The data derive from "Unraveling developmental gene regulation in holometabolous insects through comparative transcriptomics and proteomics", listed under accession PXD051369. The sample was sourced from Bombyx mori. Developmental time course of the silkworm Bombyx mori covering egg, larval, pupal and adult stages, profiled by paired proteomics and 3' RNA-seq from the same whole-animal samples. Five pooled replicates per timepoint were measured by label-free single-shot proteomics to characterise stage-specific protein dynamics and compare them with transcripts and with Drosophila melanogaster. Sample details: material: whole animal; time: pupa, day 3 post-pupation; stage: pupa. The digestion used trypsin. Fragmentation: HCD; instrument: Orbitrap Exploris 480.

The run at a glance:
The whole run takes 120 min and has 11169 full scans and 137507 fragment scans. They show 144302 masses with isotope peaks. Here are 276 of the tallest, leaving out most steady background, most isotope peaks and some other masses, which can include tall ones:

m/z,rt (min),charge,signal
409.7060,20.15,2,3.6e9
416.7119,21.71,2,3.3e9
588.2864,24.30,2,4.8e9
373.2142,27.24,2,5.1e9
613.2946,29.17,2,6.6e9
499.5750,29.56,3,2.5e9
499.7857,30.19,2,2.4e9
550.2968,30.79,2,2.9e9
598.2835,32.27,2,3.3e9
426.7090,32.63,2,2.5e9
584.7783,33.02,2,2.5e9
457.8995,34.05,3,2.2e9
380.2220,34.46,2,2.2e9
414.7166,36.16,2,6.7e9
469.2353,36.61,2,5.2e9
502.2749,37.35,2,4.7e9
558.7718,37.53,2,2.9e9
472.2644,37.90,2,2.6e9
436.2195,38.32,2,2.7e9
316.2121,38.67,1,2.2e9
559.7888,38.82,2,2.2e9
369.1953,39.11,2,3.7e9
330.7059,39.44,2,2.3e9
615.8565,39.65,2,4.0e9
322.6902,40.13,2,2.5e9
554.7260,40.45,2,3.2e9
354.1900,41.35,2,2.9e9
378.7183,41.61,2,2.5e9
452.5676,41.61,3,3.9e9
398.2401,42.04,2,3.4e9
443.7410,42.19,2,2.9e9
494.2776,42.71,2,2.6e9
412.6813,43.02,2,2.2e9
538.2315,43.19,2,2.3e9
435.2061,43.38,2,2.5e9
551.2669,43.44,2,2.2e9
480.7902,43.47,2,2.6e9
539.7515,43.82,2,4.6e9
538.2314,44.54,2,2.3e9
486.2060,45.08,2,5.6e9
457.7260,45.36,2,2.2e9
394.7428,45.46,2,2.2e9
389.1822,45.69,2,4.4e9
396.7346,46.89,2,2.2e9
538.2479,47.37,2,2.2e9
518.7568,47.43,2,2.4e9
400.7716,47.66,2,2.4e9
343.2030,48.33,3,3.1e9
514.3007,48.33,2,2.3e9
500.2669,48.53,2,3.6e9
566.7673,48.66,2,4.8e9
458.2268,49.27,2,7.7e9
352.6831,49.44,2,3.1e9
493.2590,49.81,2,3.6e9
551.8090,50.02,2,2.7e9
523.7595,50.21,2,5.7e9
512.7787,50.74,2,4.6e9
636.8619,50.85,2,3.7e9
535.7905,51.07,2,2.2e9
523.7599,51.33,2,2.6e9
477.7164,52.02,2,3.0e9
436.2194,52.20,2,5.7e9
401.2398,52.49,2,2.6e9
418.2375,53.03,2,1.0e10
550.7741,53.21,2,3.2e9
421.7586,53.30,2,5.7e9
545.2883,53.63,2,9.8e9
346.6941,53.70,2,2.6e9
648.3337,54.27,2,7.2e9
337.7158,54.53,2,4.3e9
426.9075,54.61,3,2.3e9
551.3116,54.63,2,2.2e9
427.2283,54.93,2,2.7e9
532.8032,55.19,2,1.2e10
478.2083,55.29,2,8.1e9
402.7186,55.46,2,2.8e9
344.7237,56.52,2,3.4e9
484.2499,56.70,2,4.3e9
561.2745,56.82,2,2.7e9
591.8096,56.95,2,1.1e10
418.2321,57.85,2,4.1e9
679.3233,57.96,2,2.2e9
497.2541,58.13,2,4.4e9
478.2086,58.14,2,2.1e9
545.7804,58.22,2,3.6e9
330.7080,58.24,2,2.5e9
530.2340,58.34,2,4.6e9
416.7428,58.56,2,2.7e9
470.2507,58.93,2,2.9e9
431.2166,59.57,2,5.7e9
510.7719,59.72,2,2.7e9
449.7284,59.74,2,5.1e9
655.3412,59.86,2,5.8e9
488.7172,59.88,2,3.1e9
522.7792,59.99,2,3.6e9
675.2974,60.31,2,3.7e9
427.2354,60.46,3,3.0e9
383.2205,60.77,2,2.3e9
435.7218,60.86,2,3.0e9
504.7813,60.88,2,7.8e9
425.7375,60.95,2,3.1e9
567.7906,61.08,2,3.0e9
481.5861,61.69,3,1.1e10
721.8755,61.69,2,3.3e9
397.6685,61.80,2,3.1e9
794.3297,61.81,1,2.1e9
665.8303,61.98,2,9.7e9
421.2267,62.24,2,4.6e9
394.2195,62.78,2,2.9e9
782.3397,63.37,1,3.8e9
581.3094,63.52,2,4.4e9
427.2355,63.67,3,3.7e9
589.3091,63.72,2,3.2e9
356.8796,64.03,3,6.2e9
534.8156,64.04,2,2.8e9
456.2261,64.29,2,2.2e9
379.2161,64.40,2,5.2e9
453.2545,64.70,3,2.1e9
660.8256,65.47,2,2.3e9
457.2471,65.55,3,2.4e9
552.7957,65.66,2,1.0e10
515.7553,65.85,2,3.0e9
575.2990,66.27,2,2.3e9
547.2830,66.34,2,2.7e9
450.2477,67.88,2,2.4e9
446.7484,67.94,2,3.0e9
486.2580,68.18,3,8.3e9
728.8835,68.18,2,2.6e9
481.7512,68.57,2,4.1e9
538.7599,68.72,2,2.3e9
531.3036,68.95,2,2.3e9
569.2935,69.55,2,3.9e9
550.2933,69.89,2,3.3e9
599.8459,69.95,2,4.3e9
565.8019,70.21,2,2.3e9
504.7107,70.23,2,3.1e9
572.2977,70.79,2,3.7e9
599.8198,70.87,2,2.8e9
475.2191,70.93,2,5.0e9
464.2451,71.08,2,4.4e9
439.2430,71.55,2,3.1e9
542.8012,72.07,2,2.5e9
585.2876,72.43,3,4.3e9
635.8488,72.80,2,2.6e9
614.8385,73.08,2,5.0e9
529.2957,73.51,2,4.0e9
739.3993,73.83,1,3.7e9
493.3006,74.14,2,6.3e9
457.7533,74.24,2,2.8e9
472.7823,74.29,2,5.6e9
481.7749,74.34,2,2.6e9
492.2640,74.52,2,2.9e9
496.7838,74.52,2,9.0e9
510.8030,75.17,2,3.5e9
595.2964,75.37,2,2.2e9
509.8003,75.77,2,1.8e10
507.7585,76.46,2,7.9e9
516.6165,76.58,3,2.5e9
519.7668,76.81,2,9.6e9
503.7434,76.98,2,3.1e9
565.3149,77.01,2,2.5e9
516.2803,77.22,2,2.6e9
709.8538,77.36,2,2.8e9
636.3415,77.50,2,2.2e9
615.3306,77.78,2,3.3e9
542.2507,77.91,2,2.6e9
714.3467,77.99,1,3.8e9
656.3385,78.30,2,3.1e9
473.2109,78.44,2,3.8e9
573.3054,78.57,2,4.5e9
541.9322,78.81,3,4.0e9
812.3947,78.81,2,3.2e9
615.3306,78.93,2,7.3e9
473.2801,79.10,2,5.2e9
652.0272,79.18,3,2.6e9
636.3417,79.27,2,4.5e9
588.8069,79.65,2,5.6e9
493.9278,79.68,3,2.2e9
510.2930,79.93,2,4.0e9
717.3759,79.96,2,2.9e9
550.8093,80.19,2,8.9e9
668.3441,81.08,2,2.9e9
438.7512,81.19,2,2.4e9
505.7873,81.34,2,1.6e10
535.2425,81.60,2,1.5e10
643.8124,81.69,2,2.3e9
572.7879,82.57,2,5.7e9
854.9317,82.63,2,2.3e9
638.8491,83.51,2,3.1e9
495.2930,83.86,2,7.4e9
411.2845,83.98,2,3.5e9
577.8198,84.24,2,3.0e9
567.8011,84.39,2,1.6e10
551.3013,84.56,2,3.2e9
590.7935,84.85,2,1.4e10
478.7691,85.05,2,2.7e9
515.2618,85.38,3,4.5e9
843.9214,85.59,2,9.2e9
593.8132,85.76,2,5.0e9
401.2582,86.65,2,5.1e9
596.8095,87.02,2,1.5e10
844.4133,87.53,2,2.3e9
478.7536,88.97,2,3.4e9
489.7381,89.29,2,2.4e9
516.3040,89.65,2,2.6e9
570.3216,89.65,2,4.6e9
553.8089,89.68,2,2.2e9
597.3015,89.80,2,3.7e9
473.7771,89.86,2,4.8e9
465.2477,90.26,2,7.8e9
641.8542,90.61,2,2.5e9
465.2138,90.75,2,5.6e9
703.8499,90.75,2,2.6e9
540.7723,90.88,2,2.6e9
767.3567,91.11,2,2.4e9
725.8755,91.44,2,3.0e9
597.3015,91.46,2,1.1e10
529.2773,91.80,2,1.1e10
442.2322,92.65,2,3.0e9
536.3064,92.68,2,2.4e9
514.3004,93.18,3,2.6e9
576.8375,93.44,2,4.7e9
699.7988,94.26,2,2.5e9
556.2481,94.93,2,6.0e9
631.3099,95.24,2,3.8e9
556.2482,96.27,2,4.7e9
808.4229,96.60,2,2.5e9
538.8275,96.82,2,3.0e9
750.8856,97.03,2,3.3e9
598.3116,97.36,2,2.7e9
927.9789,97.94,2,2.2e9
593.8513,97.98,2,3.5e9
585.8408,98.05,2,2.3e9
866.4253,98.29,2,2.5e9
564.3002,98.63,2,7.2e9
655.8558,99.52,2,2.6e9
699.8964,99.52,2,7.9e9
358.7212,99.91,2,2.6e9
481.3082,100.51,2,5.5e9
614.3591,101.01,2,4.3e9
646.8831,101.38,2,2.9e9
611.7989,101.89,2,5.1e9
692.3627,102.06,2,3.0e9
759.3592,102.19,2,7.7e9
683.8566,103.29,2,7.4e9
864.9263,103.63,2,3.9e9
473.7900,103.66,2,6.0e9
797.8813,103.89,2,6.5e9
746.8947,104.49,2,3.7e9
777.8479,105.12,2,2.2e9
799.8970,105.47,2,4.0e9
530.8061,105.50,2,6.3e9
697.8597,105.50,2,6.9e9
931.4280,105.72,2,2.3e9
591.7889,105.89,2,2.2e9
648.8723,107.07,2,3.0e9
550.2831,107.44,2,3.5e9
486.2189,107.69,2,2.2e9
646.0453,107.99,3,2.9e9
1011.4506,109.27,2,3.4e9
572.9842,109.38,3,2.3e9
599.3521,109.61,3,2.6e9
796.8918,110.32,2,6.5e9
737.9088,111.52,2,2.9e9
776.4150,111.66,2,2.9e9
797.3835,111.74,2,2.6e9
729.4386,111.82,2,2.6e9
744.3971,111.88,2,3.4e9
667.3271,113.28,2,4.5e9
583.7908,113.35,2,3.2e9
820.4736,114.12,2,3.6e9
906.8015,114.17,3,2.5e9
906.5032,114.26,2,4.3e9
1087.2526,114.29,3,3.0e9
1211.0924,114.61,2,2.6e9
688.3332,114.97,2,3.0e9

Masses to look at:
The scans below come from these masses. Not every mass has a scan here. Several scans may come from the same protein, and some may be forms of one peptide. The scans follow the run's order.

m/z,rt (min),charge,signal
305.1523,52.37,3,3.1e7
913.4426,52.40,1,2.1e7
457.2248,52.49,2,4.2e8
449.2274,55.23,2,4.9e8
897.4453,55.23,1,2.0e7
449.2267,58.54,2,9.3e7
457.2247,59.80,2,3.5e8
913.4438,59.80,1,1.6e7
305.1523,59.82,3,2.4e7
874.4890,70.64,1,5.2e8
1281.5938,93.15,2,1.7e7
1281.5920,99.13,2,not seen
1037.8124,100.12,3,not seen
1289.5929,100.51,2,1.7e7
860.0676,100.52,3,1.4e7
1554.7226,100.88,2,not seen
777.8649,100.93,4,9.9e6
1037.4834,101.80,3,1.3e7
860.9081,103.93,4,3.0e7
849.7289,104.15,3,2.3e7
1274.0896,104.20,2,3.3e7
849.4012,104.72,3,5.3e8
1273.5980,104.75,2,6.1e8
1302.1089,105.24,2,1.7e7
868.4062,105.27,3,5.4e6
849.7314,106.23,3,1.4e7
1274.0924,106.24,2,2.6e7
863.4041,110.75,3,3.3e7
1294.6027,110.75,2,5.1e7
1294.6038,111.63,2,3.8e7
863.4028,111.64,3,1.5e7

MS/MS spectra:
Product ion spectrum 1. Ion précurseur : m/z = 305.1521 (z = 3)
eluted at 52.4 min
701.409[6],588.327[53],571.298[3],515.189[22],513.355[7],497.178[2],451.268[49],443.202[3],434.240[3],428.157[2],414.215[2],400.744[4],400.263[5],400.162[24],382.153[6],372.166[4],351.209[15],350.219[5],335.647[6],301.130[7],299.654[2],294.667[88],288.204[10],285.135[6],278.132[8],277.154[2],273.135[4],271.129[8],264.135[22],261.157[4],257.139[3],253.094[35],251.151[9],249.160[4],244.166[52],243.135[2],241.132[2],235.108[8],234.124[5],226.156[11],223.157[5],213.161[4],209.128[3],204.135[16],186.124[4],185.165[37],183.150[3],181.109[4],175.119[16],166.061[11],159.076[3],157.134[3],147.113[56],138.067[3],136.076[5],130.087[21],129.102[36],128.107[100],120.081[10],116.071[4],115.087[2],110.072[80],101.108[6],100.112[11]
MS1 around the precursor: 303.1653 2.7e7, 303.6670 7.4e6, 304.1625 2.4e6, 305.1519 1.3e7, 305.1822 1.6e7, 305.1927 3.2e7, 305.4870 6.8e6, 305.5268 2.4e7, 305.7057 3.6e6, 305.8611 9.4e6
Match: (ac)-IDFHDPK
Confidence in the match: high
Source protein: Sex-specific storage-protein 2 (SP2, P20613)
Peak labels: 101.108 imm(K) | 110.072 imm(H) | 120.081 imm(F) | 128.107 a(1) | 129.102 y(1)-H2O | 130.087 y(1)-NH3 | 147.113 y(1) | 226.156 y(2)-H2O | 243.135 a(2) | 244.166 y(2) | 271.129 b(2) | 278.132 b(4)++ | 335.647 b(5)++ | 400.162 DFH internal | 515.189 DFHD internal

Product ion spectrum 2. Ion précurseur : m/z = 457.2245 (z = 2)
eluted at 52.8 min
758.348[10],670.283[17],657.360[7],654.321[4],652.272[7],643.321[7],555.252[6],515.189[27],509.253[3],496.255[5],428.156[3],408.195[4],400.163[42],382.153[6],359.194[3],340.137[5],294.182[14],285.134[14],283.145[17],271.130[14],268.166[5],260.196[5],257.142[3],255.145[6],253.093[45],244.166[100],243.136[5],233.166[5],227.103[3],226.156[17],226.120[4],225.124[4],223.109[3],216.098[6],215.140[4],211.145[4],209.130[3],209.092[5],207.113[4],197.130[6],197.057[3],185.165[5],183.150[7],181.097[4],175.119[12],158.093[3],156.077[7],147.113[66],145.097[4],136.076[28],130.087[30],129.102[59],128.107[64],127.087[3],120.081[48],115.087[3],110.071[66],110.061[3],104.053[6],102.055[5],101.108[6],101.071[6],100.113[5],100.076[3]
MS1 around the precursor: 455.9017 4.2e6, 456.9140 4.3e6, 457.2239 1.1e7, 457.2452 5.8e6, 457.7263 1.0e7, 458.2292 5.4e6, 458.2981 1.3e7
Same neutral mass as scan 1, at another charge and at about the same time. The peaks in common include that scan's b(2), y(1) and y(2).
Match: (ac)-IDFHDPK
Confidence in the match: high
Source protein: Sex-specific storage-protein 2 (SP2, P20613)
Peak labels: 101.108 imm(K) | 110.071 imm(H) | 120.081 imm(F) | 128.107 a(1) | 129.102 y(1)-H2O | 130.087 y(1)-NH3 | 147.113 y(1) | 226.156 y(2)-H2O | 243.136 a(2) | 244.166 y(2) | 253.093 HD internal | 257.142 FH-CO internal | 271.130 b(2) | 285.134 FH internal | 359.194 y(3) | 400.163 DFH internal | 496.255 y(4) | 515.189 DFHD internal | 555.252 b(4) | 643.321 y(5) | 652.272 b(5)-H2O | 670.283 b(5) | 758.348 y(6)

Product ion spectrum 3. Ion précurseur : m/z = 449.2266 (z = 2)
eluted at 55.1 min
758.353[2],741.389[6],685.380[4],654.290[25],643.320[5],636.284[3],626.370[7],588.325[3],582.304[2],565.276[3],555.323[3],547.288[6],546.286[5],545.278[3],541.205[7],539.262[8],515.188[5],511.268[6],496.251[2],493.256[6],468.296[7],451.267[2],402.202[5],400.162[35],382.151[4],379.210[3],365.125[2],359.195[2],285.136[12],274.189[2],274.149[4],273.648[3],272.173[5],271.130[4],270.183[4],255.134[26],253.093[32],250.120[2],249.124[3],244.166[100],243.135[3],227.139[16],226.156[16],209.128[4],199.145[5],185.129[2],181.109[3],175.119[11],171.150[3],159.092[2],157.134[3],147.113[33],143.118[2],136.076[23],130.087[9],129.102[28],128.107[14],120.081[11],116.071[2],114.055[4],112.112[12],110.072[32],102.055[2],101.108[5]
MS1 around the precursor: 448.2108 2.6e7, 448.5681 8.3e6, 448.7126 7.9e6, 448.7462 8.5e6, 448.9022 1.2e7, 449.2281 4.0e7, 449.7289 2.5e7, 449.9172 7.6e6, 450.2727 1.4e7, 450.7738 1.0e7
Against scan 2, this peptide measures about 16.00 Da lighter. Recurring here: scan 2's y(1), y(2), y(3), y(4), y(5) and y(6). Moved by the same mass: scan 2's b(2) to 255.134, b(4) to 539.262, b(5) to 654.290.
Match: (+26)-IDFHDPK
Confidence in the match: high
Source protein: Sex-specific storage-protein 2 (SP2, P20613)
Peak labels: 101.108 imm(K) | 110.072 imm(H) | 112.112 a(1) | 120.081 imm(F) | 129.102 y(1)-H2O | 130.087 y(1)-NH3 | 147.113 y(1) | 226.156 y(2)-H2O | 227.139 a(2) | 244.166 y(2) | 253.093 HD internal | 255.134 b(2) | 285.136 FH internal | 359.195 y(3) | 400.162 DFH internal | 402.202 b(3) | 496.251 y(4) | 511.268 a(4) | 515.188 DFHD internal | 539.262 b(4) | 636.284 b(5)-H2O | 643.320 y(5) | 654.290 b(5) | 758.353 y(6)

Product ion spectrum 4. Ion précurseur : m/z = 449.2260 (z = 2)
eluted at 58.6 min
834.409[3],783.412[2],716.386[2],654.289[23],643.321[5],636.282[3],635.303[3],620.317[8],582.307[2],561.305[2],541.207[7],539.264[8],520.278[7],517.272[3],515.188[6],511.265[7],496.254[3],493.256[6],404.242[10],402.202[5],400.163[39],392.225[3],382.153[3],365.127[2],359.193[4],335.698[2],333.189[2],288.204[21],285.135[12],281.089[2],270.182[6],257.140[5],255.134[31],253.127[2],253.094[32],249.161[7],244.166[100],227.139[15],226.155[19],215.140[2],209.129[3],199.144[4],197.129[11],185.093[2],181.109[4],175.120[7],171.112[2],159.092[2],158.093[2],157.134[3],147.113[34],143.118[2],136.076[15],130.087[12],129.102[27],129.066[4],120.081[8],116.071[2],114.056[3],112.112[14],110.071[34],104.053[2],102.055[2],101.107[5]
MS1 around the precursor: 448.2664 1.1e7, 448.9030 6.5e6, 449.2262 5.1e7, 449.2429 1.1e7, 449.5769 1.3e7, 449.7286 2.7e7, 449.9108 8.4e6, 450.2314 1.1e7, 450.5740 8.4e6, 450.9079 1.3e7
The same precursor as scan 3, but 3 min later. The peaks in common include scan 3's b(3), b(4), b(5), y(1), y(2), y(3), y(4) and y(5).
Match: (+26)-IDFHDPK
Confidence in the match: high
Source protein: Sex-specific storage-protein 2 (SP2, P20613)
Peak labels: 101.107 imm(K) | 110.071 imm(H) | 112.112 a(1) | 120.081 imm(F) | 129.102 y(1)-H2O | 130.087 y(1)-NH3 | 147.113 y(1) | 226.155 y(2)-H2O | 227.139 a(2) | 244.166 y(2) | 253.094 HD internal | 255.134 b(2) | 257.140 FH-CO internal | 285.135 FH internal | 359.193 y(3) | 400.163 DFH internal | 402.202 b(3) | 496.254 y(4) | 511.265 a(4) | 515.188 DFHD internal | 539.264 b(4) | 636.282 b(5)-H2O | 643.321 y(5) | 654.289 b(5)

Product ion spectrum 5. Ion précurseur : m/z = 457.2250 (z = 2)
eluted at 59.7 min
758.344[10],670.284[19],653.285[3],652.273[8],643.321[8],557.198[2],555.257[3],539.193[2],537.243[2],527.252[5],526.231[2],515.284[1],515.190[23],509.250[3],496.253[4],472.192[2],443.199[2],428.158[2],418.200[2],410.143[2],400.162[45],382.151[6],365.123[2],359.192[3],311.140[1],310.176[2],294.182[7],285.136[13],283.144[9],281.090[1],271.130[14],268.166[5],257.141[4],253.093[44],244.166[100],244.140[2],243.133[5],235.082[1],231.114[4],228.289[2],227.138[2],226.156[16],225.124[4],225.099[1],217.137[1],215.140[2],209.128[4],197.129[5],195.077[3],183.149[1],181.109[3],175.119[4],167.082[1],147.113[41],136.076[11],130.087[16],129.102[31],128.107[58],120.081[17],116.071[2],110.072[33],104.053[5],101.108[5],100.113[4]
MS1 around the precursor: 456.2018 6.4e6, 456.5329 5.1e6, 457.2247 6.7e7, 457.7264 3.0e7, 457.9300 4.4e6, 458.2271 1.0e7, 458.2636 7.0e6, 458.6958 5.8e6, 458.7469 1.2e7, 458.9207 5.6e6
The same neutral mass as scan 1, at another charge, but 7 min later. The peaks in common include scan 1's b(2), y(1) and y(2).
Match: (ac)-IDFHDPK
Confidence in the match: high
Source protein: Sex-specific storage-protein 2 (SP2, P20613)
Peak labels: 101.108 imm(K) | 110.072 imm(H) | 120.081 imm(F) | 128.107 a(1) | 129.102 y(1)-H2O | 130.087 y(1)-NH3 | 147.113 y(1) | 225.099 HD-CO internal | 226.156 y(2)-H2O | 227.138 y(2)-NH3 | 243.133 a(2) | 244.166 y(2) | 253.093 HD internal | 257.141 FH-CO internal | 271.130 b(2) | 285.136 FH internal | 359.192 y(3) | 400.162 DFH internal | 418.200 b(3) | 496.253 y(4) | 515.190 DFHD internal | 537.243 b(4)-H2O | 555.257 b(4) | 643.321 y(5) | 652.273 b(5)-H2O | 670.284 b(5) | 758.344 y(6)

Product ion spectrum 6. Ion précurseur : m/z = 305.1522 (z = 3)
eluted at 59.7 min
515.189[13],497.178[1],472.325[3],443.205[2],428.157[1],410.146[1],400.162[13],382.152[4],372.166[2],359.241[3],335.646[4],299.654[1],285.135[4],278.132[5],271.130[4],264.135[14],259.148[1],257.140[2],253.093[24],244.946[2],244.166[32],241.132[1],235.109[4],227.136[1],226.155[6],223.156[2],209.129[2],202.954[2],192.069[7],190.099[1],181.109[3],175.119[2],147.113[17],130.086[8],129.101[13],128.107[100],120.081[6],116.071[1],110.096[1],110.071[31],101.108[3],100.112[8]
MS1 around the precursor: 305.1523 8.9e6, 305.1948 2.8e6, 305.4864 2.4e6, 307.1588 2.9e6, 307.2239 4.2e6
The same precursor as scan 1, but 7 min later. Shared peaks include that scan's b(2), b(4)++, b(5)++, y(1) and y(2).
Match: (ac)-IDFHDPK
Confidence in the match: high
Source protein: Sex-specific storage-protein 2 (SP2, P20613)
Peak labels: 101.108 imm(K) | 110.071 imm(H) | 120.081 imm(F) | 128.107 a(1) | 129.101 y(1)-H2O | 130.086 y(1)-NH3 | 147.113 y(1) | 226.155 y(2)-H2O | 244.166 y(2) | 253.093 HD internal | 257.140 FH-CO internal | 271.130 b(2) | 278.132 b(4)++ | 285.135 FH internal | 335.646 b(5)++ | 400.162 DFH internal | 515.189 DFHD internal

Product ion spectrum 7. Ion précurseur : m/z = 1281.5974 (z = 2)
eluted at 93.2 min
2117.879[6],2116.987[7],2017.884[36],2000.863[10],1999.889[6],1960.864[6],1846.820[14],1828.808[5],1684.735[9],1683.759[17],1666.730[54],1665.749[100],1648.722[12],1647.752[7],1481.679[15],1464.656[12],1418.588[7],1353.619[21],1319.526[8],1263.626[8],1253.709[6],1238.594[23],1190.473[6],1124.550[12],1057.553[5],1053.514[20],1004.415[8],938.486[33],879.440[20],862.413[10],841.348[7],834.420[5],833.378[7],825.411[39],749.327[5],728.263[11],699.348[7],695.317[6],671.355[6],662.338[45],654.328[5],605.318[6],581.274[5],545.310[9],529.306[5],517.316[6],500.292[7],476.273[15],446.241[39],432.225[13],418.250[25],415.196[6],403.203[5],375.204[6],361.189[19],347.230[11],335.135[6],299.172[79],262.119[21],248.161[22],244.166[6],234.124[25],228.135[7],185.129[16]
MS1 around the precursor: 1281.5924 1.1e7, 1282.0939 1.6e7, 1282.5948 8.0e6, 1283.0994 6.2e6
Match: AINFVGNYW(ox)QDNADLYGEEVTK
Confidence in the match: moderate
Source protein: Sex-specific storage-protein 2 (SP2, P20613), if the peptide is right
Peak labels: 185.129 b(2) | 228.135 IN internal | 234.124 NF-CO internal | 248.161 y(2) | 262.119 NF internal | 299.172 b(3) | 335.135 GNY internal | 347.230 y(3) | 361.189 NFV internal | 375.204 INF internal | 446.241 b(4) | 476.273 y(4) | 517.316 a(5) | 545.310 b(5) | 605.318 y(5) | 662.338 y(6) | 699.348 b(7)-NH3 | 833.378 y(14)-H2O++ | 862.413 b(8)-NH3 | 879.440 b(8) | 938.486 y(8) | 1053.514 y(9) | 1124.550 y(10) | 1238.594 y(11) | 1353.619 y(12) | 1464.656 y(13)-NH3 | 1481.679 y(13) | 1665.749 y(14)-H2O | 1666.730 y(14)-NH3 | 1683.759 y(14) | 1828.808 y(15)-H2O | 1846.820 y(15) | 1960.864 y(16) | 1999.889 y(17)-H2O | 2000.863 y(17)-NH3 | 2017.884 y(17)

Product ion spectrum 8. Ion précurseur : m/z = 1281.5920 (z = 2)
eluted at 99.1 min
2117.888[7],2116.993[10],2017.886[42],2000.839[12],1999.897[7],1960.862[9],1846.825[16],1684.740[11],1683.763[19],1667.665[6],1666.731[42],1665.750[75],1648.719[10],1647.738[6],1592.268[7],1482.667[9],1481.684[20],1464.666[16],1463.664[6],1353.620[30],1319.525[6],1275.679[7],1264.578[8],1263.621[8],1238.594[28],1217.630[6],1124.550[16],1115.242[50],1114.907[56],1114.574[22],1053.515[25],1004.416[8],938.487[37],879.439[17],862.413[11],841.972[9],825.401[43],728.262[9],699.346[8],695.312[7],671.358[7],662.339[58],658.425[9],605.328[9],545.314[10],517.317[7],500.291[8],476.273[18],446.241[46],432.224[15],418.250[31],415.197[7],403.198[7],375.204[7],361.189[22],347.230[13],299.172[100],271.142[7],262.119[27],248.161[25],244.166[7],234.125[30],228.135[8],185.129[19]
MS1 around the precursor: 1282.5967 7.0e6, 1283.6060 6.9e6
Match: AINFVGNYW(ox)QDNADLYGEEVTK
Confidence in the match: high
Source protein: Sex-specific storage-protein 2 (SP2, P20613)
Peak labels: 185.129 b(2) | 228.135 IN internal | 234.125 NF-CO internal | 248.161 y(2) | 262.119 NF internal | 271.142 VGN internal | 299.172 b(3) | 347.230 y(3) | 361.189 NFV internal | 375.204 INF internal | 446.241 b(4) | 476.273 y(4) | 517.317 a(5) | 545.314 b(5) | 662.339 y(6) | 699.346 b(7)-NH3 | 825.401 y(7) | 862.413 b(8)-NH3 | 879.439 b(8) | 938.487 y(8) | 1053.515 y(9) | 1124.550 y(10) | 1238.594 y(11) | 1353.620 y(12) | 1463.664 y(13)-H2O | 1464.666 y(13)-NH3 | 1481.684 y(13) | 1665.750 y(14)-H2O | 1666.731 y(14)-NH3 | 1683.763 y(14) | 1846.825 y(15) | 1960.862 y(16) | 2017.886 y(17)

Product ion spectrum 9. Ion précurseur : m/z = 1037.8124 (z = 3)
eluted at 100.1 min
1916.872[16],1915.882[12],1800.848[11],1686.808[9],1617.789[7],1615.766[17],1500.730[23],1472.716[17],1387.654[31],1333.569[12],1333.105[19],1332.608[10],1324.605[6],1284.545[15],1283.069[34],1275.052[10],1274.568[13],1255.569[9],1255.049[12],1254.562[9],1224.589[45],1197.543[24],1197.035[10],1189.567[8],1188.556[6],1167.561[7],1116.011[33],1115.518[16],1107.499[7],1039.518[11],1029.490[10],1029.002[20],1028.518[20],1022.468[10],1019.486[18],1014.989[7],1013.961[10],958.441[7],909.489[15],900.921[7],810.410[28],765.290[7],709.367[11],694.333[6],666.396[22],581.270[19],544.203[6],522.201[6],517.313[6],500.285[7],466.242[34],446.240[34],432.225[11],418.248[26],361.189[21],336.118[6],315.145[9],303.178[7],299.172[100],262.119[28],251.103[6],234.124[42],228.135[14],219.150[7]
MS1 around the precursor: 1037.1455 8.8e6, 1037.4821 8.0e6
Match: AINFVGN(deam)YWQDNADLYGEEVTKDYQR picked at isotope +2
Confidence in the match: high
Source protein: Sex-specific storage-protein 2 (SP2, P20613)
Peak labels: 228.135 IN internal | 234.124 NF-CO internal | 262.119 NF internal | 299.172 b(3) | 303.178 y(2) | 315.145 WQ internal | 336.118 GN(deam)Y internal | 361.189 NFV internal | 418.248 a(4) | 446.240 b(4) | 466.242 y(3) | 522.201 GN(deam)YW internal | 581.270 y(4) | 694.333 y(11)++ | 709.367 y(5) | 810.410 y(6) | 900.921 y(15)++ | 909.489 y(7) | 958.441 y(16)++ | 1013.961 y(17)-NH3++ | 1022.468 y(17)++ | 1115.518 y(18)++ | 1116.011 y(18)++ M+1 | 1167.561 y(9) | 1197.035 y(19)++ | 1197.543 y(19)++ M+1 | 1224.589 y(10) | 1254.562 y(20)++ | 1274.568 y(21)-NH3++ | 1283.069 y(21)++ | 1332.608 y(22)++ | 1333.105 y(22)++ M+1 | 1387.654 y(11) | 1500.730 y(12) | 1615.766 y(13) | 1686.808 y(14) | 1800.848 y(15) | 1915.882 y(16) | 1916.872 y(16) M+1

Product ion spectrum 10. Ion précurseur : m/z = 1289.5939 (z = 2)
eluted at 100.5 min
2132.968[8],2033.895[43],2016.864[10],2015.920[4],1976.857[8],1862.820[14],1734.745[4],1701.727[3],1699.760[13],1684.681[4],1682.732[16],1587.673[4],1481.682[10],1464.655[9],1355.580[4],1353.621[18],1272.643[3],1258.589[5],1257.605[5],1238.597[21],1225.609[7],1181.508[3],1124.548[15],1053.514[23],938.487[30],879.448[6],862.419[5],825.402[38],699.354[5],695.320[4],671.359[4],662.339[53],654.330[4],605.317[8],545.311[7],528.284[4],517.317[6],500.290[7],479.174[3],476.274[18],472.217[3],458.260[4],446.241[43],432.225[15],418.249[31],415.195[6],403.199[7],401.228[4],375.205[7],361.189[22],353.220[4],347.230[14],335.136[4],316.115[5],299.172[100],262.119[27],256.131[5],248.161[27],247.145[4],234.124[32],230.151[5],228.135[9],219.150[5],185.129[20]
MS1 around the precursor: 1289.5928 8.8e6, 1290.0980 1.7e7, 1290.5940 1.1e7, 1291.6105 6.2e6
Compared with scan 8, this peptide measures about 16.00 Da heavier. Shared peaks include scan 8's y(6), y(7), y(8), y(9), y(10), y(11), y(12) and y(13). Moved by the same mass: that scan's y(14) to 1699.760, y(15) to 1862.820, y(16) to 1976.857, y(17) to 2033.895.
Match: AINFVGNYW(diox)QDNADLYGEEVTK
Confidence in the match: high
Source protein: Sex-specific storage-protein 2 (SP2, P20613)
Peak labels: 185.129 b(2) | 219.150 FV-CO internal | 228.135 IN internal | 230.151 y(2)-H2O | 234.124 NF-CO internal | 247.145 FV internal | 248.161 y(2) | 262.119 NF internal | 299.172 b(3) | 316.115 GEE internal | 335.136 GNY internal | 347.230 y(3) | 361.189 NFV internal | 375.205 INF internal | 418.249 a(4) | 446.241 b(4) | 458.260 y(4)-H2O | 476.274 y(4) | 517.317 a(5) | 528.284 b(5)-NH3 | 545.311 b(5) | 605.317 y(5) | 662.339 y(6) | 699.354 b(7)-NH3 | 825.402 y(7) | 862.419 b(8)-NH3 | 938.487 y(8) | 1053.514 y(9) | 1124.548 y(10) | 1238.597 y(11) | 1353.621 y(12) | 1464.655 y(13)-NH3 | 1481.682 y(13) | 1682.732 y(14)-NH3 | 1699.760 y(14) | 1862.820 y(15) | 1976.857 y(16) | 2016.864 y(17)-NH3 | 2033.895 y(17) | 2132.968 y(18)

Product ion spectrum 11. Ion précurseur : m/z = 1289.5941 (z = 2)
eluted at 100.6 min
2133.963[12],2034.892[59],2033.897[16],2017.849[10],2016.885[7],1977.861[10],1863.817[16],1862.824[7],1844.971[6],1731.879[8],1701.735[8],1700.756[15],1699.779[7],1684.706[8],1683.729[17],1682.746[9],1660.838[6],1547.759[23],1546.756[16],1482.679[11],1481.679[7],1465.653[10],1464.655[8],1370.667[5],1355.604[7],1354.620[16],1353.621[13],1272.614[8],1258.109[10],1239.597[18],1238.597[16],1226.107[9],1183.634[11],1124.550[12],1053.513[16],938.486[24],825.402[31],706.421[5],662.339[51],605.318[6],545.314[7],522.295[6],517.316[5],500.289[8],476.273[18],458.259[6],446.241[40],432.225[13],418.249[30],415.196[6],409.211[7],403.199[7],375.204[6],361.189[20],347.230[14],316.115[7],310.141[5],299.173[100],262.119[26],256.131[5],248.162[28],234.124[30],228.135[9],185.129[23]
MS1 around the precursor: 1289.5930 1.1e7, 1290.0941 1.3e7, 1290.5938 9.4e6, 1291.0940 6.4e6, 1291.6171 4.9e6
Same precursor as scan 10 and at about the same time. The peaks in common include that scan's y(8), y(9), y(10), y(11), y(12), y(13), y(15) and y(17).
Match: AINFVGNYW(diox)QDNADLYGEEVTK
Confidence in the match: high
Source protein: Sex-specific storage-protein 2 (SP2, P20613)
Peak labels: 185.129 b(2) | 228.135 IN internal | 234.124 NF-CO internal | 248.162 y(2) | 262.119 NF internal | 299.173 b(3) | 316.115 GEE internal | 347.230 y(3) | 361.189 NFV internal | 375.204 INF internal | 418.249 a(4) | 446.241 b(4) | 458.259 y(4)-H2O | 476.273 y(4) | 517.316 a(5) | 545.314 b(5) | 605.318 y(5) | 662.339 y(6) | 825.402 y(7) | 938.486 y(8) | 1053.513 y(9) | 1124.550 y(10) | 1238.597 y(11) | 1239.597 y(11) M+1 | 1353.621 y(12) | 1354.620 y(12) M+1 | 1464.655 y(13)-NH3 | 1465.653 y(13)-NH3 M+1 | 1481.679 y(13) | 1482.679 y(13) M+1 | 1862.824 y(15) | 2033.897 y(17)

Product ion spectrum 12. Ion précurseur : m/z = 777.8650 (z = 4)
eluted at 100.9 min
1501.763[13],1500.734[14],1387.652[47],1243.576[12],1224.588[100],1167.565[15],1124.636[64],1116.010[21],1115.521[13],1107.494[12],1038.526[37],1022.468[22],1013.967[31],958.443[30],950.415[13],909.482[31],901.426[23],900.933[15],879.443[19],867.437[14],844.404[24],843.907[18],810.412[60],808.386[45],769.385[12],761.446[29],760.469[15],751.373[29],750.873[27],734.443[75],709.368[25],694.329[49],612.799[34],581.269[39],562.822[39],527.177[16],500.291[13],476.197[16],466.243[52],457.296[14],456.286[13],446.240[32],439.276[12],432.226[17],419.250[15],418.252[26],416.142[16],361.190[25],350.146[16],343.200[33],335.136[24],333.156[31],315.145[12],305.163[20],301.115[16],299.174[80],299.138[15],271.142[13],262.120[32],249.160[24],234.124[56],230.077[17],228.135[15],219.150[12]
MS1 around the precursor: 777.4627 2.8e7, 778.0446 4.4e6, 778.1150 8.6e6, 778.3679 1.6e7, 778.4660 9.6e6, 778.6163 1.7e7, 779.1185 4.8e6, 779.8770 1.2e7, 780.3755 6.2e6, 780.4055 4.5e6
Relative to scan 8, this peptide measures about 546.26 Da heavier. Shared peaks include scan 8's b(3), b(4) and b(8).
Match: AINFVGNYWQDNADLYGEEVTKDYQR
Confidence in the match: very high
Source protein: Sex-specific storage-protein 2 (SP2, P20613)
Peak labels: 228.135 IN internal | 230.077 DN internal | 234.124 NF-CO internal | 262.120 NF internal | 271.142 VGN internal | 299.174 b(3) | 301.115 DNA internal | 315.145 WQ internal | 335.136 GNY internal | 361.190 NFV internal | 416.142 DNAD internal | 446.240 b(4) | 466.243 y(3) | 581.269 y(4) | 612.799 y(10)++ | 694.329 y(11)++ | 709.368 y(5) | 750.873 y(12)++ | 751.373 y(12)++ M+1 | 808.386 y(13)++ | 810.412 y(6) | 843.907 y(14)++ | 844.404 y(14)++ M+1 | 879.443 b(8) | 900.933 y(15)++ | 909.482 y(7) | 958.443 y(16)++ | 1013.967 y(17)-NH3++ | 1022.468 y(17)++ | 1038.526 y(8) | 1115.521 y(18)++ | 1167.565 y(9) | 1224.588 y(10) | 1387.652 y(11) | 1500.734 y(12)

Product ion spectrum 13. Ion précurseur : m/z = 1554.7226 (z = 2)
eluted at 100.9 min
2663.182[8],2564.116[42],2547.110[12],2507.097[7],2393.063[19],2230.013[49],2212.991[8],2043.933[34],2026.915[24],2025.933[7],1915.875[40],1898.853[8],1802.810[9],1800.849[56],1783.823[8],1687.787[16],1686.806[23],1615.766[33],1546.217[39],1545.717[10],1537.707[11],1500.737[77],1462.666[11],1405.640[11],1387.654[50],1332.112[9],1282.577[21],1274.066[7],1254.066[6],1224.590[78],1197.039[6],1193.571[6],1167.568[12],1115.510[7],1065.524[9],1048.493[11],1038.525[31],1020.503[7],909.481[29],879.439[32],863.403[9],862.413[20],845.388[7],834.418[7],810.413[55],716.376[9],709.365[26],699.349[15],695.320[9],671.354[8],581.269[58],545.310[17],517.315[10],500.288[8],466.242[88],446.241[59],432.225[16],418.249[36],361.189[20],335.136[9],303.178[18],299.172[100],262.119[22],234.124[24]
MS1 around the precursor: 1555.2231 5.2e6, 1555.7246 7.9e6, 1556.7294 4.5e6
Same neutral mass as scan 12, in a different charge state and at about the same time. Recurring here: scan 12's y(6), y(7), y(8), y(9), y(10), y(11), y(12) and y(18)++.
Match: AINFVGNYWQDNADLYGEEVTKDYQR
Confidence in the match: very high
Source protein: Sex-specific storage-protein 2 (SP2, P20613)
Peak labels: 234.124 NF-CO internal | 262.119 NF internal | 299.172 b(3) | 303.178 y(2) | 335.136 GNY internal | 361.189 NFV internal | 418.249 a(4) | 446.241 b(4) | 466.242 y(3) | 517.315 a(5) | 545.310 b(5) | 581.269 y(4) | 699.349 b(7)-NH3 | 709.365 y(5) | 716.376 b(7) | 810.413 y(6) | 862.413 b(8)-NH3 | 879.439 b(8) | 909.481 y(7) | 1038.525 y(8) | 1048.493 b(9)-NH3 | 1065.524 b(9) | 1115.510 y(18)++ | 1167.568 y(9) | 1193.571 b(10) | 1197.039 y(19)++ | 1224.590 y(10) | 1254.066 y(20)++ | 1274.066 y(21)-NH3++ | 1282.577 y(21)++ | 1332.112 y(22)++ | 1387.654 y(11) | 1405.640 y(23)++ | 1462.666 y(24)++ | 1500.737 y(12) | 1545.717 precursor-H2O++ | 1546.217 precursor-NH3++ | 1615.766 y(13) | 1686.806 y(14) | 1783.823 y(15)-NH3 | 1800.849 y(15) | 1898.853 y(16)-NH3 | 1915.875 y(16) | 2025.933 y(17)-H2O | 2026.915 y(17)-NH3 | 2043.933 y(17) | 2212.991 y(18)-NH3 | 2230.013 y(18) | 2393.063 y(19) | 2547.110 y(21)-NH3

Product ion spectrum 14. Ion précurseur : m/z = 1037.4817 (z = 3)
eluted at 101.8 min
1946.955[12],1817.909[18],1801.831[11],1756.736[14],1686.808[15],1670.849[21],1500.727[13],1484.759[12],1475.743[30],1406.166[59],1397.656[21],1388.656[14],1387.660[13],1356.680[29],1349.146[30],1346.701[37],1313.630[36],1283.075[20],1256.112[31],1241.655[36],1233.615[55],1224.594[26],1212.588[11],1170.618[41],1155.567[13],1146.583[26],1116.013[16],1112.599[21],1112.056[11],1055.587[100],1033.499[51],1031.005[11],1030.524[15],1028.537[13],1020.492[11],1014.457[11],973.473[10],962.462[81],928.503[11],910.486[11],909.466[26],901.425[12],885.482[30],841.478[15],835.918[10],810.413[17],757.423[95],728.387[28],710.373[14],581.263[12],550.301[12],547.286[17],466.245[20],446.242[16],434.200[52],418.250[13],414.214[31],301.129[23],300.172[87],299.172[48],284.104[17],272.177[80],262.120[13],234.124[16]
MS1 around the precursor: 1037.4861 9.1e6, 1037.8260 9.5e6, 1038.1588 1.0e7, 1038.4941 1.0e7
Match: AINFVGNYWQDN(deam)ADLYGEEVTKDYQR picked at isotope +1
Confidence in the match: high
Source protein: Sex-specific storage-protein 2 (SP2, P20613)
Peak labels: 299.172 b(3) | 418.250 a(4) | 446.242 b(4) | 466.245 y(3) | 581.263 y(4) | 810.413 y(6) | 901.425 y(15)++ | 1014.457 y(17)-NH3++ | 1116.013 y(18)++ | 1224.594 y(10) | 1283.075 y(21)++ | 1387.660 y(11) | 1388.656 y(11) M+1 | 1500.727 y(12) | 1686.808 y(14) | 1801.831 y(15)

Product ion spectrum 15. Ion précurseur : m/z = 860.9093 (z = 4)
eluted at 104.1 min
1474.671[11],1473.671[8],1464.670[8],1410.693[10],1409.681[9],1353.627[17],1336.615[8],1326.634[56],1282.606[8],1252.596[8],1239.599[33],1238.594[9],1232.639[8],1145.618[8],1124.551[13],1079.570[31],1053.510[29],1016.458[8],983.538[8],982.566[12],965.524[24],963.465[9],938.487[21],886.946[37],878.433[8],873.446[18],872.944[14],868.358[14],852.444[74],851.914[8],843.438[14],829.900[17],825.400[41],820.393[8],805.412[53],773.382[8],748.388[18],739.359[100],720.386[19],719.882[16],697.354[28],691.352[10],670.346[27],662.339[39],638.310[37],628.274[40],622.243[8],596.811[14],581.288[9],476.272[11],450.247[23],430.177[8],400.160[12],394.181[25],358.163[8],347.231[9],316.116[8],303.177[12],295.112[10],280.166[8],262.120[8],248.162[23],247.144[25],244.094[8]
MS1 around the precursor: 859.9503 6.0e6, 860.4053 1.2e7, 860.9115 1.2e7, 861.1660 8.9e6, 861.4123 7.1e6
Match: IDFHDPK(ac)AINFVGNYWQDNADLYGEEVTK
Confidence in the match: very low
Also possible: (ac)-IDFHDPKAINFVGNYWQDNADLYGEEVTK [very low]
Source protein: Sex-specific storage-protein 2 (SP2, P20613), if the peptide is right
Peak labels for the leading candidate: 248.162 y(2) | 316.116 GEE internal | 347.231 y(3) | 358.163 EEV internal | 400.160 DFH internal | 476.272 y(4) | 628.274 b(5) | 662.339 y(6) | 825.400 y(7) | 878.433 b(15)-H2O++ | 938.487 y(8) | 1053.510 y(9) | 1079.570 b(9) | 1124.551 y(10) | 1238.594 y(11) | 1353.627 y(12) | 1474.671 b(25)-NH3++

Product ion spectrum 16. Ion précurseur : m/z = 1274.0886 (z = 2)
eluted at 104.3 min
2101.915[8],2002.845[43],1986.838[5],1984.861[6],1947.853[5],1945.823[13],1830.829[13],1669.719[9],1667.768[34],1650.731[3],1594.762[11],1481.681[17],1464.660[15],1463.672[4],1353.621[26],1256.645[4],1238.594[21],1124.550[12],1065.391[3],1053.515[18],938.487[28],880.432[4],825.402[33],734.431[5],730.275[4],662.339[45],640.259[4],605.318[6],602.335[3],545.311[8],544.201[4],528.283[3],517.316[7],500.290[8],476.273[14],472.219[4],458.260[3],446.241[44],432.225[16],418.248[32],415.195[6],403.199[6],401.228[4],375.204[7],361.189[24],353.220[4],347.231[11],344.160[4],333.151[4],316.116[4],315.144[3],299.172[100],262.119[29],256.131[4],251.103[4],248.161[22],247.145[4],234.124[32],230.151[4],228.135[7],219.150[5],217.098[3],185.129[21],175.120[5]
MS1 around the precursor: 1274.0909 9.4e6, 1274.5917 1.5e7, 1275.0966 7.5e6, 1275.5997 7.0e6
Against scan 8, the neutral mass is about 15.01 Da lighter. Recurring here: scan 8's y(6), y(7), y(8), y(9), y(10), y(11), y(12) and y(13).
Match: AINFVGN(deam)YWQDNADLYGEEVTK
Confidence in the match: very high
Source protein: Sex-specific storage-protein 2 (SP2, P20613)
Peak labels: 185.129 b(2) | 219.150 FV-CO internal | 228.135 IN internal | 230.151 y(2)-H2O | 234.124 NF-CO internal | 247.145 FV internal | 248.161 y(2) | 262.119 NF internal | 299.172 b(3) | 315.144 WQ internal | 316.116 GEE internal | 347.231 y(3) | 361.189 NFV internal | 375.204 INF internal | 418.248 a(4) | 446.241 b(4) | 458.260 y(4)-H2O | 476.273 y(4) | 517.316 a(5) | 528.283 b(5)-NH3 | 545.311 b(5) | 602.335 b(6) | 605.318 y(5) | 662.339 y(6) | 825.402 y(7) | 938.487 y(8) | 1053.515 y(9) | 1124.550 y(10) | 1238.594 y(11) | 1353.621 y(12) | 1463.672 y(13)-H2O | 1464.660 y(13)-NH3 | 1481.681 y(13) | 1650.731 y(14)-NH3 | 1667.768 y(14) | 1830.829 y(15) | 1984.861 y(17)-H2O

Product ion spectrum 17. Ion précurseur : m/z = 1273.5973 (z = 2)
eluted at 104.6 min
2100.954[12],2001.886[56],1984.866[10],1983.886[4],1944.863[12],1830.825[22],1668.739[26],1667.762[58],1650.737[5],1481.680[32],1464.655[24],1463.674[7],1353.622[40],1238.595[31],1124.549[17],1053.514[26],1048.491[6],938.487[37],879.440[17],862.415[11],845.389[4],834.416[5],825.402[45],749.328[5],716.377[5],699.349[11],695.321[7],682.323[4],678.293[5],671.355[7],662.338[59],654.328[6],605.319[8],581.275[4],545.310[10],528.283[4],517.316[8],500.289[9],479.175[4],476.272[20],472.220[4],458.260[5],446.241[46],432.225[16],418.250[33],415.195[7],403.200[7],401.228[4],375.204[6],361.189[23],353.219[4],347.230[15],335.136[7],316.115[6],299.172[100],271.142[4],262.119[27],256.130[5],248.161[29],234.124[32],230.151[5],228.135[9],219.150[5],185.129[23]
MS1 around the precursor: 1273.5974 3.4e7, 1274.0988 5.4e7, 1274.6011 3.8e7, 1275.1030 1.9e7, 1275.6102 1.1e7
Compared with scan 16, this peptide measures about 0.98 Da lighter. Recurring here: that scan's y(8), y(9), y(10), y(11), y(12), y(13), y(14) and y(15).
Match: AINFVGNYWQDNADLYGEEVTK
Confidence in the match: very high
Source protein: Sex-specific storage-protein 2 (SP2, P20613)
Peak labels: 185.129 b(2) | 228.135 IN internal | 230.151 y(2)-H2O | 234.124 NF-CO internal | 248.161 y(2) | 262.119 NF internal | 271.142 VGN internal | 299.172 b(3) | 316.115 GEE internal | 335.136 GNY internal | 347.230 y(3) | 361.189 NFV internal | 375.204 INF internal | 418.250 a(4) | 446.241 b(4) | 458.260 y(4)-H2O | 476.272 y(4) | 479.175 YGEE internal | 517.316 a(5) | 528.283 b(5)-NH3 | 545.310 b(5) | 605.319 y(5) | 662.338 y(6) | 699.349 b(7)-NH3 | 716.377 b(7) | 825.402 y(7) | 862.415 b(8)-NH3 | 879.440 b(8) | 938.487 y(8) | 1048.491 b(9)-NH3 | 1053.514 y(9) | 1124.549 y(10) | 1238.595 y(11) | 1353.622 y(12) | 1463.674 y(13)-H2O | 1464.655 y(13)-NH3 | 1481.680 y(13) | 1650.737 y(14)-NH3 | 1667.762 y(14) | 1830.825 y(15) | 1944.863 y(16) | 1983.886 y(17)-H2O | 1984.866 y(17)-NH3 | 2001.886 y(17) | 2100.954 y(18)

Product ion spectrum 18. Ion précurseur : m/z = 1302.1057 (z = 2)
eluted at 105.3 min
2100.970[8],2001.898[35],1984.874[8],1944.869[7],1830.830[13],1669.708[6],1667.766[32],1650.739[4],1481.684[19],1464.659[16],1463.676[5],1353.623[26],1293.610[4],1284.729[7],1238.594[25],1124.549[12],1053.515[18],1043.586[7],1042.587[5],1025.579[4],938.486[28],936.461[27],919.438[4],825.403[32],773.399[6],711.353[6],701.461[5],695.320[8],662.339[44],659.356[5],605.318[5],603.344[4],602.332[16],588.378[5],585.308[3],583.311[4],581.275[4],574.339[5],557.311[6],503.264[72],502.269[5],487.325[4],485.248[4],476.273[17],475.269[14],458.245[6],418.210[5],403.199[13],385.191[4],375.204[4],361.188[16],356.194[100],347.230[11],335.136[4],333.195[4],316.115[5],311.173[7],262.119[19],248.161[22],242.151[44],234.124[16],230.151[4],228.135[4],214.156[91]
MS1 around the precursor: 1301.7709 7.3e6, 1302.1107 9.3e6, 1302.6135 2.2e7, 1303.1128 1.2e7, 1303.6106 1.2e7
Relative to scan 17, the neutral mass is about 57.02 Da heavier. The peaks in common include scan 17's y(11), y(12), y(13), y(14), y(15), y(16), y(17) and y(18). Moved by the same mass: scan 17's b(2) to 242.151, b(3) to 356.194, b(4) to 503.264, b(5) to 602.332, b(7) to 773.399.
Match: (cam)-AINFVGNYWQDNADLYGEEVTK
Confidence in the match: moderate
Source protein: Sex-specific storage-protein 2 (SP2, P20613), if the peptide is right
Peak labels: 214.156 a(2) | 228.135 IN internal | 230.151 y(2)-H2O | 234.124 NF-CO internal | 242.151 b(2) | 248.161 y(2) | 262.119 NF internal | 316.115 GEE internal | 335.136 GNY internal | 347.230 y(3) | 356.194 b(3) | 361.188 NFV internal | 375.204 INF internal | 418.210 NFVG internal | 475.269 a(4) | 476.273 y(4) | 485.248 b(4)-H2O | 503.264 b(4) | 574.339 a(5) | 585.308 b(5)-NH3 | 602.332 b(5) | 605.318 y(5) | 659.356 b(6) | 662.339 y(6) | 773.399 b(7) | 825.403 y(7) | 919.438 b(8)-NH3 | 936.461 b(8) | 938.486 y(8) | 1053.515 y(9) | 1124.549 y(10) | 1238.594 y(11) | 1293.610 precursor-NH3++ | 1353.623 y(12) | 1463.676 y(13)-H2O | 1464.659 y(13)-NH3 | 1481.684 y(13) | 1650.739 y(14)-NH3 | 1667.766 y(14) | 1830.830 y(15) | 1944.869 y(16) | 1984.874 y(17)-NH3 | 2001.898 y(17) | 2100.970 y(18)

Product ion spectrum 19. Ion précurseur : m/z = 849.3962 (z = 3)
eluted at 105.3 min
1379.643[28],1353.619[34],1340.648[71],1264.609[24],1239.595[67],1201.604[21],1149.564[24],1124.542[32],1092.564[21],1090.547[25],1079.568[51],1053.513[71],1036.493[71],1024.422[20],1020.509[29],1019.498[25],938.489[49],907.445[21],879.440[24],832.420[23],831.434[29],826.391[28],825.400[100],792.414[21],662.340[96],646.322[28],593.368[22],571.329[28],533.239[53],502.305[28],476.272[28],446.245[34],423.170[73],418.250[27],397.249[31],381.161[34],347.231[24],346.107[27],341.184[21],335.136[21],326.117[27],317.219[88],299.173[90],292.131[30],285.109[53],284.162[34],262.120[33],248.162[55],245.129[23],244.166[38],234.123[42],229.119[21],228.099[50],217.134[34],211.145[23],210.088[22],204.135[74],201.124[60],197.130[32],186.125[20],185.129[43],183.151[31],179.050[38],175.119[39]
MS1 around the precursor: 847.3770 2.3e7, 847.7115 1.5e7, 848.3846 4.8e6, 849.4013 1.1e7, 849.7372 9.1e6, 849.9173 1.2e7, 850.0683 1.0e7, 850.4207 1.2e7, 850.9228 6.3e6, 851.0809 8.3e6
The same neutral mass as scan 17, in a different charge state. The peaks in common include that scan's y(3), y(4), y(6), y(7), y(8), y(9), y(10) and y(12).
Match: AINFVGNYWQDNADLYGEEVTK
Confidence in the match: high
Source protein: Sex-specific storage-protein 2 (SP2, P20613)
Peak labels: 185.129 b(2) | 248.162 y(2) | 299.173 b(3) | 335.136 GNY internal | 347.231 y(3) | 418.250 a(4) | 446.245 b(4) | 476.272 y(4) | 662.340 y(6) | 825.400 y(7) | 879.440 b(8) | 938.489 y(8) | 1036.493 y(9)-NH3 | 1053.513 y(9) | 1124.542 y(10) | 1353.619 y(12)

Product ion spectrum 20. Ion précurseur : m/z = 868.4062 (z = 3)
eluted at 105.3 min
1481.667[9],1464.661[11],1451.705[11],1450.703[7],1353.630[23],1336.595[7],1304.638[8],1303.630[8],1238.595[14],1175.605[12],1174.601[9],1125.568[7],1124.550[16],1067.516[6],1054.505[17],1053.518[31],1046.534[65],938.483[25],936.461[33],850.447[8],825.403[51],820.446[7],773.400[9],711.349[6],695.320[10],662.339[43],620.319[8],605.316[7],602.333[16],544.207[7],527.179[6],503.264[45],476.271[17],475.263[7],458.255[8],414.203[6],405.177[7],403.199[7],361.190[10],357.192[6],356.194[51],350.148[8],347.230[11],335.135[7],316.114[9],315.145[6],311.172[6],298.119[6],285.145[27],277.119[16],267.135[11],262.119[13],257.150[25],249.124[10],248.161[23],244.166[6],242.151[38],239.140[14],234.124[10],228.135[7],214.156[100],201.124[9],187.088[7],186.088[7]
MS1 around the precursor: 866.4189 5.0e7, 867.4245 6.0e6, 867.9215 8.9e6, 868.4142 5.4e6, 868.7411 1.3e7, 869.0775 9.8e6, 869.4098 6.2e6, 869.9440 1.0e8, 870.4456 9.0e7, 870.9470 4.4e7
Against scan 17, the neutral mass is about 57.02 Da heavier. Recurring here: that scan's y(5), y(6), y(7), y(8), y(9), y(10), y(11) and y(12). Shifted by that mass: that scan's b(2) to 242.151, b(3) to 356.194, b(4) to 503.264, b(5) to 602.333, b(7) to 773.400.
Match: (cam)-AINFVGNYWQDNADLYGEEVTK
Confidence in the match: moderate
Source protein: Sex-specific storage-protein 2 (SP2, P20613), if the peptide is right
Peak labels: 186.088 NA internal | 201.124 VT internal | 214.156 a(2) | 228.135 IN internal | 234.124 NF-CO internal | 242.151 b(2) | 248.161 y(2) | 262.119 NF internal | 315.145 WQ internal | 316.114 GEE internal | 335.135 GNY internal | 347.230 y(3) | 356.194 b(3) | 361.190 NFV internal | 414.203 NADL internal | 476.271 y(4) | 503.264 b(4) | 602.333 b(5) | 605.316 y(5) | 662.339 y(6) | 773.400 b(7) | 825.403 y(7) | 936.461 b(8) | 938.483 y(8) | 1053.518 y(9) | 1124.550 y(10) | 1238.595 y(11) | 1336.595 y(12)-NH3 | 1353.630 y(12) | 1464.661 y(13)-NH3

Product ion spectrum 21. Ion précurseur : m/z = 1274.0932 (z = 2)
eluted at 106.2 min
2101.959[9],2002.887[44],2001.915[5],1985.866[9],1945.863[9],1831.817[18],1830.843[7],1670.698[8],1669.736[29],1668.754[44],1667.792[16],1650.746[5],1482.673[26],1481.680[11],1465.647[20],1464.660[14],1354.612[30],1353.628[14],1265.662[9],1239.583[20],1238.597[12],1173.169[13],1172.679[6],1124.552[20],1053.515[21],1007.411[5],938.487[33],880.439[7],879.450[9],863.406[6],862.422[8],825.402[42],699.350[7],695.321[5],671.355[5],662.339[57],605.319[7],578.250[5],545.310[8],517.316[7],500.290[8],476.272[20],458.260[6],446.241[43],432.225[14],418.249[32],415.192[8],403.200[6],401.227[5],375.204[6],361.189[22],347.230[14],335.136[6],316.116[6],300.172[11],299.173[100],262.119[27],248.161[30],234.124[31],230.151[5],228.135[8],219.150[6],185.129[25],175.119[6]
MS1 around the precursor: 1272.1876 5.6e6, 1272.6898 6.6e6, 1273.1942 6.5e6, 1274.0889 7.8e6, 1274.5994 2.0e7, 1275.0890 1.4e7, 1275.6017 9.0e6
The same precursor as scan 16, but 2 min later. A modification may sit on another residue here, which would move the fragments between the two sites. Recurring here: that scan's y(3), y(4), y(5), y(6), y(7), y(8), y(9) and y(10).
Match: AINFVGNYWQDN(deam)ADLYGEEVTK
Confidence in the match: high
Source protein: Sex-specific storage-protein 2 (SP2, P20613)
Peak labels: 185.129 b(2) | 228.135 IN internal | 230.151 y(2)-H2O | 234.124 NF-CO internal | 248.161 y(2) | 262.119 NF internal | 299.173 b(3) | 316.116 GEE internal | 335.136 GNY internal | 347.230 y(3) | 361.189 NFV internal | 375.204 INF internal | 418.249 a(4) | 446.241 b(4) | 458.260 y(4)-H2O | 476.272 y(4) | 517.316 a(5) | 545.310 b(5) | 605.319 y(5) | 662.339 y(6) | 699.350 b(7)-NH3 | 825.402 y(7) | 862.422 b(8)-NH3 | 879.450 b(8) | 938.487 y(8) | 1053.515 y(9) | 1124.552 y(10) | 1239.583 y(11) | 1354.612 y(12) | 1464.660 y(13)-H2O | 1465.647 y(13)-NH3 | 1482.673 y(13) | 1650.746 y(14)-H2O | 1668.754 y(14) | 1831.817 y(15) | 1945.863 y(16) | 1985.866 y(17)-NH3 | 2002.887 y(17) | 2101.959 y(18)

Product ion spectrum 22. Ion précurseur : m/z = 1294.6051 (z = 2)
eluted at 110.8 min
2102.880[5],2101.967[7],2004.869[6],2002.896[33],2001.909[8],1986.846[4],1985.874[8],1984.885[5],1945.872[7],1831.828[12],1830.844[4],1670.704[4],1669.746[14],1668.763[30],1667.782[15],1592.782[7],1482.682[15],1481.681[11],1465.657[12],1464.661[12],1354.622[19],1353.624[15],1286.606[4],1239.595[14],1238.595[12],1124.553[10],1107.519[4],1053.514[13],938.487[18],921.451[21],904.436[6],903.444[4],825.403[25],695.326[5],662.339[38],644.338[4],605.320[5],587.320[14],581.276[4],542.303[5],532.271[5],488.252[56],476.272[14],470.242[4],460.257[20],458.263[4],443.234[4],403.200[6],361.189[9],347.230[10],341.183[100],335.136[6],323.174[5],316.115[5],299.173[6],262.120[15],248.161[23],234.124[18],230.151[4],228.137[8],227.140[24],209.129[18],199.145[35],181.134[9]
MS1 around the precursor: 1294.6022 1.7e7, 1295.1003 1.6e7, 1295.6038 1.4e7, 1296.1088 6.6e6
Against scan 17, the neutral mass is about 42.02 Da heavier. Shared peaks include that scan's y(7), y(8), y(9), y(10), y(11), y(12), y(13) and y(17). Shifted by that mass: that scan's b(2) to 227.140, b(3) to 341.183, b(4) to 488.252, b(5) to 587.320, b(8) to 921.451.
Match: (ac)-AINFVGNYWQDNADLYGEEVTK
Confidence in the match: high
Source protein: Sex-specific storage-protein 2 (SP2, P20613)
Peak labels: 199.145 a(2) | 209.129 b(2)-H2O | 227.140 b(2) | 228.137 IN internal | 230.151 y(2)-H2O | 234.124 NF-CO internal | 248.161 y(2) | 262.120 NF internal | 316.115 GEE internal | 323.174 b(3)-H2O | 335.136 GNY internal | 341.183 b(3) | 347.230 y(3) | 361.189 NFV internal | 458.263 y(4)-H2O | 460.257 a(4) | 470.242 b(4)-H2O | 476.272 y(4) | 488.252 b(4) | 587.320 b(5) | 605.320 y(5) | 644.338 b(6) | 662.339 y(6) | 825.403 y(7) | 903.444 b(8)-H2O | 921.451 b(8) | 938.487 y(8) | 1053.514 y(9) | 1124.553 y(10) | 1238.595 y(11) | 1239.595 y(11) M+1 | 1353.624 y(12) | 1354.622 y(12) M+1 | 1464.661 b(12) | 1465.657 b(12) M+1 | 1481.681 y(13) | 1482.682 y(13) M+1 | 2001.909 y(17)

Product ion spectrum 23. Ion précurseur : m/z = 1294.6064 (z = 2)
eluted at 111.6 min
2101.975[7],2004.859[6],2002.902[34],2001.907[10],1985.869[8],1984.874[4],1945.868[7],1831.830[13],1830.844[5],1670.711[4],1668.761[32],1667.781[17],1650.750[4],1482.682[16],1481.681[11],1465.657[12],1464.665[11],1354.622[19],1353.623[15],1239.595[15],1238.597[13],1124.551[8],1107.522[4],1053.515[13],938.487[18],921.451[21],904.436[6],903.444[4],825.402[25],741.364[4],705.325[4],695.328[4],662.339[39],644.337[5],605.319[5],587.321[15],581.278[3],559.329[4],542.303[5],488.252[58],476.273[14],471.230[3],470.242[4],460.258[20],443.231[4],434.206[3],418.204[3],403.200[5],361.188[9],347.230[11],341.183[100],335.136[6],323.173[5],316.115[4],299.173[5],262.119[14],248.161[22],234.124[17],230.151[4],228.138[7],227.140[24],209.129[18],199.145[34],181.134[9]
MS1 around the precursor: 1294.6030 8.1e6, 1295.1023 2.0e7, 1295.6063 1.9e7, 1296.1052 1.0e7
Same precursor as scan 22. Recurring here: that scan's y(7), y(8), y(9), y(10), y(11), y(12), y(13) and y(17).
Match: (ac)-AINFVGNYWQDNADLYGEEVTK
Confidence in the match: high
Source protein: Sex-specific storage-protein 2 (SP2, P20613)
Peak labels: 199.145 a(2) | 209.129 b(2)-H2O | 227.140 b(2) | 230.151 y(2)-H2O | 234.124 NF-CO internal | 248.161 y(2) | 262.119 NF internal | 316.115 GEE internal | 323.173 b(3)-H2O | 335.136 GNY internal | 341.183 b(3) | 347.230 y(3) | 361.188 NFV internal | 434.206 VGNY internal | 460.258 a(4) | 470.242 b(4)-H2O | 471.230 b(4)-NH3 | 476.273 y(4) | 488.252 b(4) | 559.329 a(5) | 587.321 b(5) | 605.319 y(5) | 644.337 b(6) | 662.339 y(6) | 741.364 b(7)-NH3 | 825.402 y(7) | 903.444 b(8)-H2O | 921.451 b(8) | 938.487 y(8) | 1053.515 y(9) | 1107.522 b(9) | 1124.551 y(10) | 1238.597 y(11) | 1239.595 y(11) M+1 | 1353.623 y(12) | 1354.622 y(12) M+1 | 1464.665 b(12) | 1465.657 b(12) M+1 | 1481.681 y(13) | 1482.682 y(13) M+1 | 1984.874 y(17)-NH3 | 1985.869 y(17)-NH3 M+1 | 2001.907 y(17)

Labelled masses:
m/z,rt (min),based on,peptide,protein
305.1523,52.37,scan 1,(ac)-IDFHDPK,SP2
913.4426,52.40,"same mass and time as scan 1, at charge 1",(ac)-IDFHDPK,SP2
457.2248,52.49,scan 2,(ac)-IDFHDPK,SP2
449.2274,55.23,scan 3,(+26)-IDFHDPK,SP2
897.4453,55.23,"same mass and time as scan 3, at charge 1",(+26)-IDFHDPK,SP2
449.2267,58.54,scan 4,(+26)-IDFHDPK,SP2
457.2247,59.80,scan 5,(ac)-IDFHDPK,SP2
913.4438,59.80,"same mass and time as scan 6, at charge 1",(ac)-IDFHDPK,SP2
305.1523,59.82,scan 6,(ac)-IDFHDPK,SP2
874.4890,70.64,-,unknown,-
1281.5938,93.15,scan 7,AINFVGNYW(ox)QDNADLYGEEVTK (uncertain),"SP2, if the peptide is right"
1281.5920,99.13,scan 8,AINFVGNYW(ox)QDNADLYGEEVTK,SP2
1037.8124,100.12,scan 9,AINFVGN(deam)YWQDNADLYGEEVTKDYQR picked at isotope +2,SP2
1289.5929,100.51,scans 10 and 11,AINFVGNYW(diox)QDNADLYGEEVTK,SP2
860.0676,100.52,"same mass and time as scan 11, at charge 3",AINFVGNYW(diox)QDNADLYGEEVTK,SP2
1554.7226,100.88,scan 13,AINFVGNYWQDNADLYGEEVTKDYQR,SP2
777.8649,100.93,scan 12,AINFVGNYWQDNADLYGEEVTKDYQR,SP2
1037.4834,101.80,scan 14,AINFVGNYWQDN(deam)ADLYGEEVTKDYQR picked at isotope +1,SP2
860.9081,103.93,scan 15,IDFHDPK(ac)AINFVGNYWQDNADLYGEEVTK (only a guess),"SP2, if the peptide is right"
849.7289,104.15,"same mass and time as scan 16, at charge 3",AINFVGN(deam)YWQDNADLYGEEVTK,SP2
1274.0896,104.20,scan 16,AINFVGN(deam)YWQDNADLYGEEVTK,SP2
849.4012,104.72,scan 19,AINFVGNYWQDNADLYGEEVTK,SP2
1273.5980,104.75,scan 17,AINFVGNYWQDNADLYGEEVTK,SP2
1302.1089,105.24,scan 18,(cam)-AINFVGNYWQDNADLYGEEVTK (uncertain),"SP2, if the peptide is right"
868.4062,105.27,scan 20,(cam)-AINFVGNYWQDNADLYGEEVTK (uncertain),"SP2, if the peptide is right"
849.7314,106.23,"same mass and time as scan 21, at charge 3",AINFVGNYWQDN(deam)ADLYGEEVTK,SP2
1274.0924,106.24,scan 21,AINFVGNYWQDN(deam)ADLYGEEVTK,SP2
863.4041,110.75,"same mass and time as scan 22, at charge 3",(ac)-AINFVGNYWQDNADLYGEEVTK,SP2
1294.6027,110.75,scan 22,(ac)-AINFVGNYWQDNADLYGEEVTK,SP2
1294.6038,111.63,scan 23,(ac)-AINFVGNYWQDNADLYGEEVTK,SP2
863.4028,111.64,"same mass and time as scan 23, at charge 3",(ac)-AINFVGNYWQDNADLYGEEVTK,SP2

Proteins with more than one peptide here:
- Scans 1, 2, 3, 4, 5, 6, 8, 9, 10, 11, 12, 13, 14, 16, 17, 19, 21, 22 and 23: 3 peptides of Sex-specific storage-protein 2 (SP2, P20613). These scans cover residues 356-388 of its 704 residues. Scans 7, 15, 18 and 20 may belong here too.